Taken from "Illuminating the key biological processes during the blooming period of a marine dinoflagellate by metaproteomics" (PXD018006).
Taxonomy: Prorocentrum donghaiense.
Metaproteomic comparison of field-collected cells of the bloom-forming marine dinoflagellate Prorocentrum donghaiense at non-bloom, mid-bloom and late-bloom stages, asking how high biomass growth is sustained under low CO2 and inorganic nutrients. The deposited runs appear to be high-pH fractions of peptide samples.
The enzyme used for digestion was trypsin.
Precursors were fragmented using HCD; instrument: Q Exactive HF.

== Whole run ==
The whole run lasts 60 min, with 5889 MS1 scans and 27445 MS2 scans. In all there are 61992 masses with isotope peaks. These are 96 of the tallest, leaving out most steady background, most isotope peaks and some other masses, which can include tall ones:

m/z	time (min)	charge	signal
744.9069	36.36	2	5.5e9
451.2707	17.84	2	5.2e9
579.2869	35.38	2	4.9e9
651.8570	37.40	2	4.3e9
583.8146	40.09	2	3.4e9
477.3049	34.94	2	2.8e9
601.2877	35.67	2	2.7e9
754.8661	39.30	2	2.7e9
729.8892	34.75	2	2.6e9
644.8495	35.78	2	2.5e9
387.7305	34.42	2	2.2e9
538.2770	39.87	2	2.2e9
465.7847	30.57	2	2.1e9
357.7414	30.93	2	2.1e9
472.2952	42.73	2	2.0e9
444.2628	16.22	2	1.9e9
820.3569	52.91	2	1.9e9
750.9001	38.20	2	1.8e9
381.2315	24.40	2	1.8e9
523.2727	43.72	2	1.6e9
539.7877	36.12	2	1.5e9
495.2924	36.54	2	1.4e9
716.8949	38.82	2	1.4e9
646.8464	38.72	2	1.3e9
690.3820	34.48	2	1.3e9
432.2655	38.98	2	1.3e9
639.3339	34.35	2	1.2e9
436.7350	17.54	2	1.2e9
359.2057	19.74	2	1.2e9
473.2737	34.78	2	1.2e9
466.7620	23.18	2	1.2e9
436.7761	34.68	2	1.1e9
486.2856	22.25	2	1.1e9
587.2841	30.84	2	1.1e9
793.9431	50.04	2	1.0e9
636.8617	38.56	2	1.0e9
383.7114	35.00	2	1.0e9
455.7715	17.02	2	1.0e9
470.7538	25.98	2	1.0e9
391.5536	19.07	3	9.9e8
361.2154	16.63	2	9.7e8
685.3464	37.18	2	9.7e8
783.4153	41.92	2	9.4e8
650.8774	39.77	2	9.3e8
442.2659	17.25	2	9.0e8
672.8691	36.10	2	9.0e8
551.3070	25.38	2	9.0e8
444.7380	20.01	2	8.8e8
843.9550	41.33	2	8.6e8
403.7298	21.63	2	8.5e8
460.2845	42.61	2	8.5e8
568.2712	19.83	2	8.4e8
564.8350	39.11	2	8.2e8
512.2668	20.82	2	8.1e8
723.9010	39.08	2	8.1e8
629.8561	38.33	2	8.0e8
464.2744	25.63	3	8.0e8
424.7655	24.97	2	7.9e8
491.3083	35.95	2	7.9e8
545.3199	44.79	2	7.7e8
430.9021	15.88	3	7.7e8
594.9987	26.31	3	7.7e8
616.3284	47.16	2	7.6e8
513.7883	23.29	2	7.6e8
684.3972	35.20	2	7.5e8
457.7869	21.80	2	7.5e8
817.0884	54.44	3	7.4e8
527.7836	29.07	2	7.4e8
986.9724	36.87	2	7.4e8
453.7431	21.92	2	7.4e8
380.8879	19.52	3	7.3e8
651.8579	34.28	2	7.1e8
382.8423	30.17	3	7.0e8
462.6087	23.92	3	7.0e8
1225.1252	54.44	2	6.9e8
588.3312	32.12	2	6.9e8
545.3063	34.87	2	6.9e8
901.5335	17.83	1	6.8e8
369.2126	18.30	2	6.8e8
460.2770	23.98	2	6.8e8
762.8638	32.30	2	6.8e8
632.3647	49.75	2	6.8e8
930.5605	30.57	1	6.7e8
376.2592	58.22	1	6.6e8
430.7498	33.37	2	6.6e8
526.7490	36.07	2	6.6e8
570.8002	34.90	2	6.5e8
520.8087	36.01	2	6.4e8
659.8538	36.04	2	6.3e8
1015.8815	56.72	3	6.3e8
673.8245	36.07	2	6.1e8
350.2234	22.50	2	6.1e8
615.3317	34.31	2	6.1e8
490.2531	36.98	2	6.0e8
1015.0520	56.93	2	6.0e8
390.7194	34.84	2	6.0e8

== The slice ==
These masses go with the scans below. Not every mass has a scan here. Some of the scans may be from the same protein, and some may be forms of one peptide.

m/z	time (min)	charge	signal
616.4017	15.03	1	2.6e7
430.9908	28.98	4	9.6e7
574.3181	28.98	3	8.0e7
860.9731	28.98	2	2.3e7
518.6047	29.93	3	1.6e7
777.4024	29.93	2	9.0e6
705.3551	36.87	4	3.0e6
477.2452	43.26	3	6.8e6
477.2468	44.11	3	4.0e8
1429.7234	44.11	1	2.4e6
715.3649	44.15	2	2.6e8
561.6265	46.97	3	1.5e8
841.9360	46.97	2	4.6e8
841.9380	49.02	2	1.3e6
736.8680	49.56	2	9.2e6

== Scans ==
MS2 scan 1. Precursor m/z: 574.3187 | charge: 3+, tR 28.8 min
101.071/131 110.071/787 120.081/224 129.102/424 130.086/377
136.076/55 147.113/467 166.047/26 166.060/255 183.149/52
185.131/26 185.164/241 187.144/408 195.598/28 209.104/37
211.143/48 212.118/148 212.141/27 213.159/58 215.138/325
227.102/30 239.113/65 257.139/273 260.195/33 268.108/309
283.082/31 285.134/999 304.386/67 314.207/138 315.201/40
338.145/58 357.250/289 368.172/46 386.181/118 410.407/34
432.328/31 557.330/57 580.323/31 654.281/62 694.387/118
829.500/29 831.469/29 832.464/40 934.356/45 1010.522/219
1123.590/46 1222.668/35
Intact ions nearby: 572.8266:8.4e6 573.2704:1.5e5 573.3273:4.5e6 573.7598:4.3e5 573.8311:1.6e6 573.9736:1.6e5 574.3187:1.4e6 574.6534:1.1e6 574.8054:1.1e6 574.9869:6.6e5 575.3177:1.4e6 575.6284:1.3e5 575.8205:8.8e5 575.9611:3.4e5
Interpretation: FHTIVISTQHAEPLK - 0.99
From: methionine adenosyltransferase (PCOR1329_LOCUS9943, A0ABN9QCR5, Prorocentrum cordatum)
What each peak is:
y_1	147.113
y_2	260.195
y_3	357.250
y_5	557.330
y_6	694.387
y_9	1010.522
y_11	1222.668
b_2	285.134
b_3	386.181
y_1-H2O	129.102
y_1-NH3	130.086
b_3-H2O	368.172
b_5-H2O	580.323
a_2	257.139
PL-CO internal	183.149
IV-CO internal	185.164
TI-CO internal	187.144
HA internal	209.104
PL internal	211.143
IV internal	213.159
TI internal	215.138
EP internal	227.102
HT internal	239.113
TIV internal	314.207
HAE internal	338.145
immonium Q	101.071
immonium H	110.071
immonium F	120.081

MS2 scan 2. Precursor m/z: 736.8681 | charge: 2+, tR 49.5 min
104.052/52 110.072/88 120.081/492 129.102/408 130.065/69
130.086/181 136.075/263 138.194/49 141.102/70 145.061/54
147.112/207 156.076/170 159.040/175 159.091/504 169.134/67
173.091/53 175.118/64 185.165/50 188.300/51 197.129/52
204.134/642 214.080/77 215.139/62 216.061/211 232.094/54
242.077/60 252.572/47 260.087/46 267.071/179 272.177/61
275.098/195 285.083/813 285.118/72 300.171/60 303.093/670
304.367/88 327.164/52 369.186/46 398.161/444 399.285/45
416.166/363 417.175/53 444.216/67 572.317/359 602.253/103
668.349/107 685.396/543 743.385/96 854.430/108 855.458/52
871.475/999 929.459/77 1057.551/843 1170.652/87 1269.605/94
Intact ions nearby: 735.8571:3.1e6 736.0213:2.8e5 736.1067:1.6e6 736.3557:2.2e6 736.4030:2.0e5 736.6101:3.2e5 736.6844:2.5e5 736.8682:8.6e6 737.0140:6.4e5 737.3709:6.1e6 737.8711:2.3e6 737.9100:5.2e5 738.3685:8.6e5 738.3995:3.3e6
Interpretation: (carb)-DGSLWWLRPDGK - 0.90
From: methionine adenosyltransferase (PCOR1329_LOCUS9943, A0ABN9QCR5, Prorocentrum cordatum)
What each peak is:
y_1	147.112
y_2	204.134
y_5	572.317
y_6	685.396
y_7	871.475
y_8	1057.551
y_9	1170.652
b_1	159.040
b_2	216.061
b_3	303.093
b_5	602.253
b_10	1269.605
y_1-H2O	129.102
y_1-NH3	130.086
b_3-H2O	285.083
b_4-H2O	398.161
a_3	275.098
GS internal	145.061
LW-CO internal	272.177
LW internal	300.171
RPD internal	369.186
immonium W	159.091

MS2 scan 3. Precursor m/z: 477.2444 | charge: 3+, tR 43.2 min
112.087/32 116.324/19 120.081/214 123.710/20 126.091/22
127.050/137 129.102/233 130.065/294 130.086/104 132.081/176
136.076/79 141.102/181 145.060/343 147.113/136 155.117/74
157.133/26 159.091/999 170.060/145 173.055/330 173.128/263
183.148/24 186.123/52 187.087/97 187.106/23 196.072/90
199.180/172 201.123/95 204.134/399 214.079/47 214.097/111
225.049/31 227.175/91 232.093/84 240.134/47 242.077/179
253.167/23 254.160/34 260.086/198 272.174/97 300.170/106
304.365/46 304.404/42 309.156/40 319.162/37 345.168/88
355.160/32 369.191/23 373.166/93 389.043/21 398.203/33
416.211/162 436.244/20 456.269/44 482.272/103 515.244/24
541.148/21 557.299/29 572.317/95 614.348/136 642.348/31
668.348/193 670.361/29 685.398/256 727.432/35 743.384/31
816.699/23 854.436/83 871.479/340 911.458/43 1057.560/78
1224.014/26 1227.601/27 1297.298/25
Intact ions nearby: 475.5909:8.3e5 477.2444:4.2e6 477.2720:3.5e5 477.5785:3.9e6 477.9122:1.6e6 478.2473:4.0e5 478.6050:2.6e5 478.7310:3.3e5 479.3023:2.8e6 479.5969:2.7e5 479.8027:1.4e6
Relative to scan 2, this peptide measures about 43.01 Da lighter. The peaks in common include scan 2's y_1, y_2, y_5, y_6, y_7 and y_8. Shifted by that mass: scan 2's b_2 to 173.055, b_3 to 260.086.
Interpretation: DGSLWWLRPDGK - 0.99
From: methionine adenosyltransferase (PCOR1329_LOCUS9943, A0ABN9QCR5, Prorocentrum cordatum)
What each peak is:
y_1	147.113
y_2	204.134
y_3	319.162
y_4	416.211
y_5	572.317
y_6	685.398
y_7	871.479
y_7 2+	436.244
y_8	1057.560
b_2	173.055
b_3	260.086
b_4	373.166
y_1-H2O	129.102
y_1-NH3	130.086
y_2-H2O	186.123
y_2-NH3	187.106
y_4-H2O	398.203
y_7-NH3	854.436
b_3-H2O	242.077
b_4-H2O	355.160
a_2	145.060
a_3	232.093
SL-CO internal	173.128
SL internal	201.123
RP internal	254.160
LW-CO internal	272.174
LW internal	300.170
RPD internal	369.191
WLR internal	456.269
LRPD internal	482.272
WWLR internal	642.348
immonium R-NH3	112.087
immonium W	159.091

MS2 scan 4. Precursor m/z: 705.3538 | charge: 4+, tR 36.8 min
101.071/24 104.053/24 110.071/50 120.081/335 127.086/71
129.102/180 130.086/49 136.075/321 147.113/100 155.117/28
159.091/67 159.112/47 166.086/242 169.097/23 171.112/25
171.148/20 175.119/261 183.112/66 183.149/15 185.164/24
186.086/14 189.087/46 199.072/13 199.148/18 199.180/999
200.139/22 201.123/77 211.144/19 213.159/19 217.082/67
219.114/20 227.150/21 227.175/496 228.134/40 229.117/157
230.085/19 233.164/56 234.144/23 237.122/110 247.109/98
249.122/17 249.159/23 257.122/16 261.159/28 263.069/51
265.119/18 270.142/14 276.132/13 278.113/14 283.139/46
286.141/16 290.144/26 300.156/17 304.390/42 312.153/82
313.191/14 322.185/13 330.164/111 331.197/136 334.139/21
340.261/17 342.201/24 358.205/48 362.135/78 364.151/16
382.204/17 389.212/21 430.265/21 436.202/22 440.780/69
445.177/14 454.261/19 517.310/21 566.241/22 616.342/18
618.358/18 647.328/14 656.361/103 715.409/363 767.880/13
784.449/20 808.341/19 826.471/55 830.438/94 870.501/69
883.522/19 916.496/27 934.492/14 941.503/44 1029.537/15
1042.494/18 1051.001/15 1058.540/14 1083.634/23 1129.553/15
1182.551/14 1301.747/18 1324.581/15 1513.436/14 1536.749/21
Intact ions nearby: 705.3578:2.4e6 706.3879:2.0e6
Interpretation: IIIDTYGGWGAHGGGAFSGK(carb)DPTKVDR - 0.35
From: methionine adenosyltransferase (PCOR1329_LOCUS9943, A0ABN9QCR5, Prorocentrum cordatum), if the peptide is right
What each peak is:
y_1	175.119
y_2	290.144
y_3	389.212
y_4	517.310
y_5	618.358
y_6	715.409
y_6 2+	358.205
y_7	830.438
y_9	1058.540
y_15 2+	767.880
y_23 2+	1182.551
b_2	227.175
b_3	340.261
b_11-H2O	1129.553
a_2	199.180
GGA internal	186.086
DT-CO internal	189.087
DT-H2O internal	199.072
ID-CO internal	201.123
DT internal	217.082
AF internal	219.114
ID internal	229.117
TY-CO internal	237.122
TY-H2O internal	247.109
TY internal	265.119
GAF internal	276.132
YGG internal	278.113
IDT-H2O internal	312.153
IDT internal	330.164
IID internal	342.201
immonium H	110.071
immonium F	120.081
immonium Y	136.075
immonium W	159.091

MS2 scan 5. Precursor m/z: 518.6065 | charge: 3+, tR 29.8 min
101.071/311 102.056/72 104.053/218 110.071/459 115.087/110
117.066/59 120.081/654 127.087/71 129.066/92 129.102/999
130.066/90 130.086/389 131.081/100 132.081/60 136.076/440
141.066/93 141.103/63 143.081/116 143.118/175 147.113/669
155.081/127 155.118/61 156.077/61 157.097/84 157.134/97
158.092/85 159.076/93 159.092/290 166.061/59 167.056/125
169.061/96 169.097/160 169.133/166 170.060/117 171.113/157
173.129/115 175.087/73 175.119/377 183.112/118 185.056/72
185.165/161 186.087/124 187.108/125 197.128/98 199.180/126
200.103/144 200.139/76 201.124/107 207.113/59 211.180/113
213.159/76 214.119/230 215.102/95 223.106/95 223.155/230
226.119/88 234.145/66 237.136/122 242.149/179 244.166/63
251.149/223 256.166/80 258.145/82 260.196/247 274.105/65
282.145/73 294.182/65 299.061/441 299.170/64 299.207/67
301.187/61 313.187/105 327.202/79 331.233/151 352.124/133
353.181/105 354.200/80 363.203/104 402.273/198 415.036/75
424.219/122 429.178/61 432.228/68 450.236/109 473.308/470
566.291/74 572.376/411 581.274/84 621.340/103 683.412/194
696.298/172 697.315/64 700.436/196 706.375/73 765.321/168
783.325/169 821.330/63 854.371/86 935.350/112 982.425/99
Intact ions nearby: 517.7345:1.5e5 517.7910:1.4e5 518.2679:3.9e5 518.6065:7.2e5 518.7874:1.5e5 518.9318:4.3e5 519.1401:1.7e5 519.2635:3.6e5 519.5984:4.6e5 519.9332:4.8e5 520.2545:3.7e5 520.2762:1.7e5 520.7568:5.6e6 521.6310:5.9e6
Interpretation: KYASMDSAQVAAALK - 0.99
From: methionine adenosyltransferase (PCOR1329_LOCUS9943, A0ABN9QCR5, Prorocentrum cordatum)
What each peak is:
y_1	147.113
y_2	260.196
y_3	331.233
y_4	402.273
y_5	473.308
y_6	572.376
y_7	700.436
b_3	363.203
b_4	450.236
b_5	581.274
b_6	696.298
b_7	783.325
b_8	854.371
b_9	982.425
y_1-H2O	129.102
y_1-NH3	130.086
y_7-NH3	683.412
b_4-H2O	432.228
b_7-H2O	765.321
AAA internal	214.119
VAA internal	242.149
AAL internal	256.166
DSA internal	274.105
AQV internal	299.170
VAAA internal	313.187
AAAL internal	327.202
immonium Q	101.071
immonium M	104.053
immonium Y	136.076

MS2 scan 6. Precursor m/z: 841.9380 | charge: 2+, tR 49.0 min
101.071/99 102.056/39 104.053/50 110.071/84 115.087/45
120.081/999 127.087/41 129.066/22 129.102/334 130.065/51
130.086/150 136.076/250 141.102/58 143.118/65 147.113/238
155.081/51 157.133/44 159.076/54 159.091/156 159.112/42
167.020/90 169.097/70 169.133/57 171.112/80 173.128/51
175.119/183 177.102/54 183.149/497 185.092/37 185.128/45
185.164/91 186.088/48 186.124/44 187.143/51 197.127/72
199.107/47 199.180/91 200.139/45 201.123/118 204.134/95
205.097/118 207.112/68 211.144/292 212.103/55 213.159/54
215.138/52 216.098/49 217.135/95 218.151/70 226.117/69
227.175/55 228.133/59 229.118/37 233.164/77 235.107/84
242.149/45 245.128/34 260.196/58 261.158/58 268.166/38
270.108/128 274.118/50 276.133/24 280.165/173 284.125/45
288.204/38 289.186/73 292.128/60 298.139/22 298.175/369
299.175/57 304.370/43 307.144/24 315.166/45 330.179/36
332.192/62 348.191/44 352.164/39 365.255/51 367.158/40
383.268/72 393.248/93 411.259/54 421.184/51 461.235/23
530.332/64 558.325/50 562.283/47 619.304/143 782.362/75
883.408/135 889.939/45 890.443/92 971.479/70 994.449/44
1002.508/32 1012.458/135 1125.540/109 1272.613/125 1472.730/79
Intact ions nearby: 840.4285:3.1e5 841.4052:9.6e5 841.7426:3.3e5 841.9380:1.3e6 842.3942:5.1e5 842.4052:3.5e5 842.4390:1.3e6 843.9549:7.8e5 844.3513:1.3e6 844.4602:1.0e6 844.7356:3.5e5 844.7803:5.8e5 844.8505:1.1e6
Interpretation: PLSLFLETYGTEQGK - 0.99
From: methionine adenosyltransferase (PCOR1329_LOCUS9943, A0ABN9QCR5, Prorocentrum cordatum)
What each peak is:
y_1	147.113
y_2	204.134
y_3	332.192
y_4	461.235
y_5	562.283
y_6	619.304
y_7	782.362
y_8	883.408
y_9	1012.458
y_10	1125.540
y_11	1272.613
y_13	1472.730
b_2	211.144
b_3	298.175
b_4	411.259
b_5	558.325
y_1-H2O	129.102
y_1-NH3	130.086
y_2-H2O	186.124
y_3-NH3	315.166
y_9-H2O	994.449
b_3-H2O	280.165
b_4-H2O	393.248
a_2	183.149
a_5	530.332
GT internal	159.076
LS-CO internal	173.128
QG internal	186.088
LS internal	201.123
LF-CO internal	233.164
LF internal	261.158
SLF-H2O internal	330.179
SLF internal	348.191
immonium Q	101.071
immonium E	102.056
immonium F	120.081
immonium Y	136.076

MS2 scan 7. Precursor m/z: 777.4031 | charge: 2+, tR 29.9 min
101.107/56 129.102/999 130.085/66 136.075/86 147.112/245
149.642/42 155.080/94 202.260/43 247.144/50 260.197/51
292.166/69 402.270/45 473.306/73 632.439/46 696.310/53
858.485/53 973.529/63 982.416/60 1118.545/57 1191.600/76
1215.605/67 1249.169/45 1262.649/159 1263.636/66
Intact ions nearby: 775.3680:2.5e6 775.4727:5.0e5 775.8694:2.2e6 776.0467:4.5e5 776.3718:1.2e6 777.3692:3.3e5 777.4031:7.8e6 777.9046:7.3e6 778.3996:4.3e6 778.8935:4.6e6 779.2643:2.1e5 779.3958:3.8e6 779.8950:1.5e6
The same neutral mass as scan 5, at another charge and at about the same time. Shared peaks include that scan's b_6, b_9, y_1, y_2, y_4 and y_5.
Interpretation: KYASMDSAQVAAALK - 0.99
From: methionine adenosyltransferase (PCOR1329_LOCUS9943, A0ABN9QCR5, Prorocentrum cordatum)
What each peak is:
y_1	147.112
y_2	260.197
y_4	402.270
y_5	473.306
y_10	973.529
y_12	1191.600
y_13	1262.649
b_2	292.166
b_6	696.310
b_9	982.416
y_1-H2O	129.102
y_1-NH3	130.085
a_1	101.107
immonium Y	136.075

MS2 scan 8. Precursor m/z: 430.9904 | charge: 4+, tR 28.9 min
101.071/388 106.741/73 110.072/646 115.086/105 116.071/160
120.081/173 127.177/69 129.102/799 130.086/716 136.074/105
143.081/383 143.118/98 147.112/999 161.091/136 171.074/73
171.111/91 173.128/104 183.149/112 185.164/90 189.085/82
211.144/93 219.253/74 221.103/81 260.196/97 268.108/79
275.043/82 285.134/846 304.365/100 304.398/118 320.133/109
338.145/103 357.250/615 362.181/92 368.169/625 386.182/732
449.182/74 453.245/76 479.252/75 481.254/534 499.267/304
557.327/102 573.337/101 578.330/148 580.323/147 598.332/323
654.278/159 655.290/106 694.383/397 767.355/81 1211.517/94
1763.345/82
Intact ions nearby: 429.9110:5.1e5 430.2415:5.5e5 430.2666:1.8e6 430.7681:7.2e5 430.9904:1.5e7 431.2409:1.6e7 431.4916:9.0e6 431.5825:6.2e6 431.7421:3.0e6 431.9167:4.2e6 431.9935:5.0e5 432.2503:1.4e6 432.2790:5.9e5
The same neutral mass as scan 1, at another charge and at about the same time. Recurring here: scan 1's b_2, b_3, y_1, y_2, y_3, y_5 and y_6.
Interpretation: FHTIVISTQHAEPLK - 0.99
From: methionine adenosyltransferase (PCOR1329_LOCUS9943, A0ABN9QCR5, Prorocentrum cordatum)
What each peak is:
y_1	147.112
y_2	260.196
y_3	357.250
y_5	557.327
y_6	694.383
b_2	285.134
b_3	386.182
b_4	499.267
b_5	598.332
y_1-H2O	129.102
y_1-NH3	130.086
y_8-H2O 2+	453.245
b_3-H2O	368.169
b_4-H2O	481.254
b_5-H2O	580.323
ST-CO internal	161.091
ST-H2O internal	171.074
PL-CO internal	183.149
ST internal	189.085
PL internal	211.144
HAE-H2O internal	320.133
HAE internal	338.145
immonium Q	101.071
immonium H	110.072
immonium F	120.081

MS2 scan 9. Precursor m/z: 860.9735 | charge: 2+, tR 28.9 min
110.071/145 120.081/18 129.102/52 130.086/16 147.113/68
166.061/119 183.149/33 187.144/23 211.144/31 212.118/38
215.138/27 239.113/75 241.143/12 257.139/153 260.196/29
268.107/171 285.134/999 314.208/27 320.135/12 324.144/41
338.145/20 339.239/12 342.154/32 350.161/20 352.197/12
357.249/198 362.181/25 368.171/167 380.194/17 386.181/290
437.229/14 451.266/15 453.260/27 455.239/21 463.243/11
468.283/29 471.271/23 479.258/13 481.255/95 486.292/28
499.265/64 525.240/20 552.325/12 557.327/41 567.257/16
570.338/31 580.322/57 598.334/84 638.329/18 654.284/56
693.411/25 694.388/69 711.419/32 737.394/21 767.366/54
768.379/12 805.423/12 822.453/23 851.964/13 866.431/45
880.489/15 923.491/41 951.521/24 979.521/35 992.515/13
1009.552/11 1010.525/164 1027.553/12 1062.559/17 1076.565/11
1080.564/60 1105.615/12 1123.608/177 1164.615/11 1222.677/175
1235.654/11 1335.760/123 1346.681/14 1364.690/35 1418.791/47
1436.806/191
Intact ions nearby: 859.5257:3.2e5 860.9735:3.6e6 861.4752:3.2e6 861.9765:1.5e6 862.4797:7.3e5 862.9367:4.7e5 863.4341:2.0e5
The same neutral mass as scan 8, at another charge and at about the same time. Shared peaks include that scan's b_3, b_4, b_5, y_1, y_2, y_3, y_5 and y_6.
Interpretation: FHTIVISTQHAEPLK - 0.99
From: methionine adenosyltransferase (PCOR1329_LOCUS9943, A0ABN9QCR5, Prorocentrum cordatum)
What each peak is:
y_1	147.113
y_2	260.196
y_3	357.249
y_4	486.292
y_5	557.327
y_6	694.388
y_7	822.453
y_8	923.491
y_9	1010.525
y_10	1123.608
y_11	1222.677
y_12	1335.760
y_13	1436.806
b_2	285.134
b_3	386.181
b_4	499.265
b_5	598.334
b_6	711.419
b_9	1027.553
b_10	1164.615
b_11	1235.654
b_12	1364.690
y_1-H2O	129.102
y_1-NH3	130.086
y_3-H2O	339.239
y_4-H2O	468.283
y_7-NH3	805.423
y_9-H2O	992.515
y_13-H2O	1418.791
b_3-H2O	368.171
b_4-H2O	481.255
b_5-H2O	580.322
b_6-H2O	693.411
b_9-H2O	1009.552
b_12-H2O	1346.681
a_2	257.139
a_4	471.271
a_5	570.338
precursor-H2O 2+	851.964
PL-CO internal	183.149
TI-CO internal	187.144
PL internal	211.144
TI internal	215.138
HT internal	239.113
TIV internal	314.208
HAE-H2O internal	320.135
HAE internal	338.145
HTI internal	352.197
HTIV internal	451.266
immonium H	110.071
immonium F	120.081

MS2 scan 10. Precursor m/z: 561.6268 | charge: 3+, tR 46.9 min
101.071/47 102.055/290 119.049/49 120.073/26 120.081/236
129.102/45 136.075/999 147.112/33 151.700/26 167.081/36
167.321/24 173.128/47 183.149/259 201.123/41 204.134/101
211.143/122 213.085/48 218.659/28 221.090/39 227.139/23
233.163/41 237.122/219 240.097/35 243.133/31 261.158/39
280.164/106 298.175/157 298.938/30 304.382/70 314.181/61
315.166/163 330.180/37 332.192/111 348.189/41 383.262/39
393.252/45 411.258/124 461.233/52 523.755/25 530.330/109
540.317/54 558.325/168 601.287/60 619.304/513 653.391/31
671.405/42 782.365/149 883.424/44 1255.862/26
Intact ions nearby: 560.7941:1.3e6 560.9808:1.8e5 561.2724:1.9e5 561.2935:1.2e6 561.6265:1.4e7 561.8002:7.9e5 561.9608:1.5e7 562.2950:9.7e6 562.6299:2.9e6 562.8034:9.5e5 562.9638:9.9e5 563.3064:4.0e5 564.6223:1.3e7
Same neutral mass as scan 6, at another charge, but 2 min earlier. Recurring here: scan 6's b_4, b_5, y_1, y_2, y_3, y_4, y_6 and y_7.
Interpretation: PLSLFLETYGTEQGK - 0.99
From: methionine adenosyltransferase (PCOR1329_LOCUS9943, A0ABN9QCR5, Prorocentrum cordatum)
What each peak is:
y_1	147.112
y_2	204.134
y_3	332.192
y_4	461.233
y_6	619.304
y_7	782.365
b_2	211.143
b_3	298.175
b_4	411.258
b_5	558.325
b_6	671.405
y_1-H2O	129.102
y_3-H2O	314.181
y_3-NH3	315.166
y_6-H2O	601.287
b_3-H2O	280.164
b_4-H2O	393.252
b_5-H2O	540.317
a_2	183.149
a_4	383.262
a_5	530.330
LS-CO internal	173.128
LS internal	201.123
YG internal	221.090
LF-CO internal	233.163
LE internal	243.133
LF internal	261.158
SLF-H2O internal	330.180
SLF internal	348.189
immonium Q	101.071
immonium E	102.055
immonium F	120.081
immonium Y	136.075

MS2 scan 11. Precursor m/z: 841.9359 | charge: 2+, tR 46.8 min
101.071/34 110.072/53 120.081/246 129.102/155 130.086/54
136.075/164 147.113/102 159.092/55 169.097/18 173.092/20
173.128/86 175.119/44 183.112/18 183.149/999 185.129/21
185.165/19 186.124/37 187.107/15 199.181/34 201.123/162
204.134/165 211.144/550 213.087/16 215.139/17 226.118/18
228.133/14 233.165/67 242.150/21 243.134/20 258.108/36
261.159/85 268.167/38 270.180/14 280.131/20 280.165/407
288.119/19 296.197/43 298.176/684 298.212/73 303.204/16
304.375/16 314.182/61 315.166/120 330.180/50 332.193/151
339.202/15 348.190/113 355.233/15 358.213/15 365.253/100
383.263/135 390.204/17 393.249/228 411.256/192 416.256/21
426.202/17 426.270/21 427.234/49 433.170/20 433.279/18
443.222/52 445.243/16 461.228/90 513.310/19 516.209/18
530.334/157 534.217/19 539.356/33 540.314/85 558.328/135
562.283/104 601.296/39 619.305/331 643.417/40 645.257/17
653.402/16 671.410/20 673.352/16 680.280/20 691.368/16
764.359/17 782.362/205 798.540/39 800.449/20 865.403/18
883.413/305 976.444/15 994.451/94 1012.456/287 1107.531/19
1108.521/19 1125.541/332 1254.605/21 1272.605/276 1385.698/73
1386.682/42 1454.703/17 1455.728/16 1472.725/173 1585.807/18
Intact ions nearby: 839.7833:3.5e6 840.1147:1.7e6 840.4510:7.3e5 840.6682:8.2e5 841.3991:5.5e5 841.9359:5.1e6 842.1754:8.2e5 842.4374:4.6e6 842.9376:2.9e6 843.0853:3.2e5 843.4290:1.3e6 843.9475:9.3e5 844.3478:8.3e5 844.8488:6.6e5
Same neutral mass as scan 10, at another charge and at about the same time. Shared peaks include that scan's b_4, b_5, b_6, y_1, y_2, y_3, y_6 and y_7.
Interpretation: PLSLFLETYGTEQGK - 0.99
From: methionine adenosyltransferase (PCOR1329_LOCUS9943, A0ABN9QCR5, Prorocentrum cordatum)
What each peak is:
y_1	147.113
y_2	204.134
y_3	332.193
y_5	562.283
y_6	619.305
y_7	782.362
y_8	883.413
y_9	1012.456
y_10	1125.541
y_11	1272.605
y_12	1385.698
y_13	1472.725
y_14	1585.807
b_2	211.144
b_3	298.176
b_4	411.256
b_5	558.328
b_6	671.410
b_7	800.449
y_1-H2O	129.102
y_1-NH3	130.086
y_2-H2O	186.124
y_2-NH3	187.107
y_3-H2O	314.182
y_3-NH3	315.166
y_4-H2O	443.222
y_6-H2O	601.296
y_7-H2O	764.359
y_8-H2O	865.403
y_9-H2O	994.451
y_10-H2O	1107.531
y_10-NH3	1108.521
y_11-H2O	1254.605
y_13-H2O	1454.703
b_3-H2O	280.165
b_4-H2O	393.249
b_5-H2O	540.314
b_6-H2O	653.402
a_2	183.149
a_3	270.180
a_4	383.263
a_5	530.334
a_6	643.417
LS-CO internal	173.128
LS-H2O internal	183.112
LS internal	201.123
LE-CO internal	215.139
LF-CO internal	233.165
LE internal	243.134
EQ internal	258.108
LF internal	261.159
GTE internal	288.119
SLF-H2O internal	330.180
SLF internal	348.190
FLE internal	390.204
immonium Q	101.071
immonium F	120.081
immonium Y	136.075

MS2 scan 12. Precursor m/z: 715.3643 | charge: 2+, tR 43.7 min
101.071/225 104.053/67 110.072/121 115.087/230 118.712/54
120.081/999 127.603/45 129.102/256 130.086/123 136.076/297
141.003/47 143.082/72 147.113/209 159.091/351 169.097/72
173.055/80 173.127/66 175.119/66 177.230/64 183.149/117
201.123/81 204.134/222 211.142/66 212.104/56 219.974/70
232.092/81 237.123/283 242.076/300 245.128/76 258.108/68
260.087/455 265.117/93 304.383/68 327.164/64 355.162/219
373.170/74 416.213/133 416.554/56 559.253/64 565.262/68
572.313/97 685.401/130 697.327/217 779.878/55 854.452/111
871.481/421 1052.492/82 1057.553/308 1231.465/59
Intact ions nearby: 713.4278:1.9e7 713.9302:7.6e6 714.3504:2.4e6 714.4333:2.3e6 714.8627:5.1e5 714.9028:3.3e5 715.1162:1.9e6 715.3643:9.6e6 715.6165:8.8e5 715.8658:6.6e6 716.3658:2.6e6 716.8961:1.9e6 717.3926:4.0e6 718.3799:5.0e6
The same neutral mass as scan 3, in a different charge state. Shared peaks include scan 3's b_4, y_1, y_2, y_4, y_5, y_6, y_7 and y_8.
Interpretation: DGSLWWLRPDGK - 0.99
From: methionine adenosyltransferase (PCOR1329_LOCUS9943, A0ABN9QCR5, Prorocentrum cordatum)
What each peak is:
y_1	147.113
y_2	204.134
y_4	416.213
y_5	572.313
y_6	685.401
y_7	871.481
y_8	1057.553
b_2	173.055
b_3	260.087
b_4	373.170
b_5	559.253
y_1-H2O	129.102
y_1-NH3	130.086
y_7-NH3	854.452
b_3-H2O	242.076
b_4-H2O	355.162
a_3	232.092
SL-CO internal	173.127
SL internal	201.123
immonium W	159.091

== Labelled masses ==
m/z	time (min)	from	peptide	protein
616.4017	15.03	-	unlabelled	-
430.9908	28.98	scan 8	FHTIVISTQHAEPLK	methionine adenosyltransferase (A0ABN9QCR5)
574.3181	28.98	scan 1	FHTIVISTQHAEPLK	methionine adenosyltransferase (A0ABN9QCR5)
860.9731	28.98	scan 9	FHTIVISTQHAEPLK	methionine adenosyltransferase (A0ABN9QCR5)
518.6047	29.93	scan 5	KYASMDSAQVAAALK	methionine adenosyltransferase (A0ABN9QCR5)
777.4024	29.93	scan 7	KYASMDSAQVAAALK	methionine adenosyltransferase (A0ABN9QCR5)
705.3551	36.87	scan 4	IIIDTYGGWGAHGGGAFSGK(carb)DPTKVDR (only a guess)	methionine adenosyltransferase (A0ABN9QCR5), if the peptide is right
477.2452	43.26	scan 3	DGSLWWLRPDGK	methionine adenosyltransferase (A0ABN9QCR5)
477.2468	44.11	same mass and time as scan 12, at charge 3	DGSLWWLRPDGK	methionine adenosyltransferase (A0ABN9QCR5)
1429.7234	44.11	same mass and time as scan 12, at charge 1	DGSLWWLRPDGK	methionine adenosyltransferase (A0ABN9QCR5)
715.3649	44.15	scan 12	DGSLWWLRPDGK	methionine adenosyltransferase (A0ABN9QCR5)
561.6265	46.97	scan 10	PLSLFLETYGTEQGK	methionine adenosyltransferase (A0ABN9QCR5)
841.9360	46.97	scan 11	PLSLFLETYGTEQGK	methionine adenosyltransferase (A0ABN9QCR5)
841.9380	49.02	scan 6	PLSLFLETYGTEQGK	methionine adenosyltransferase (A0ABN9QCR5)
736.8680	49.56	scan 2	(carb)-DGSLWWLRPDGK	methionine adenosyltransferase (A0ABN9QCR5)

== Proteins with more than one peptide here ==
- Scans 1, 2, 3, 5, 6, 7, 8, 9, 10, 11 and 12: 4 peptides of methionine adenosyltransferase (PCOR1329_LOCUS9943, A0ABN9QCR5, Prorocentrum cordatum). These scans cover residues 175-186, 206-220, 362-376 and 440-454 of its 464 residues. Scan 4 may belong here too.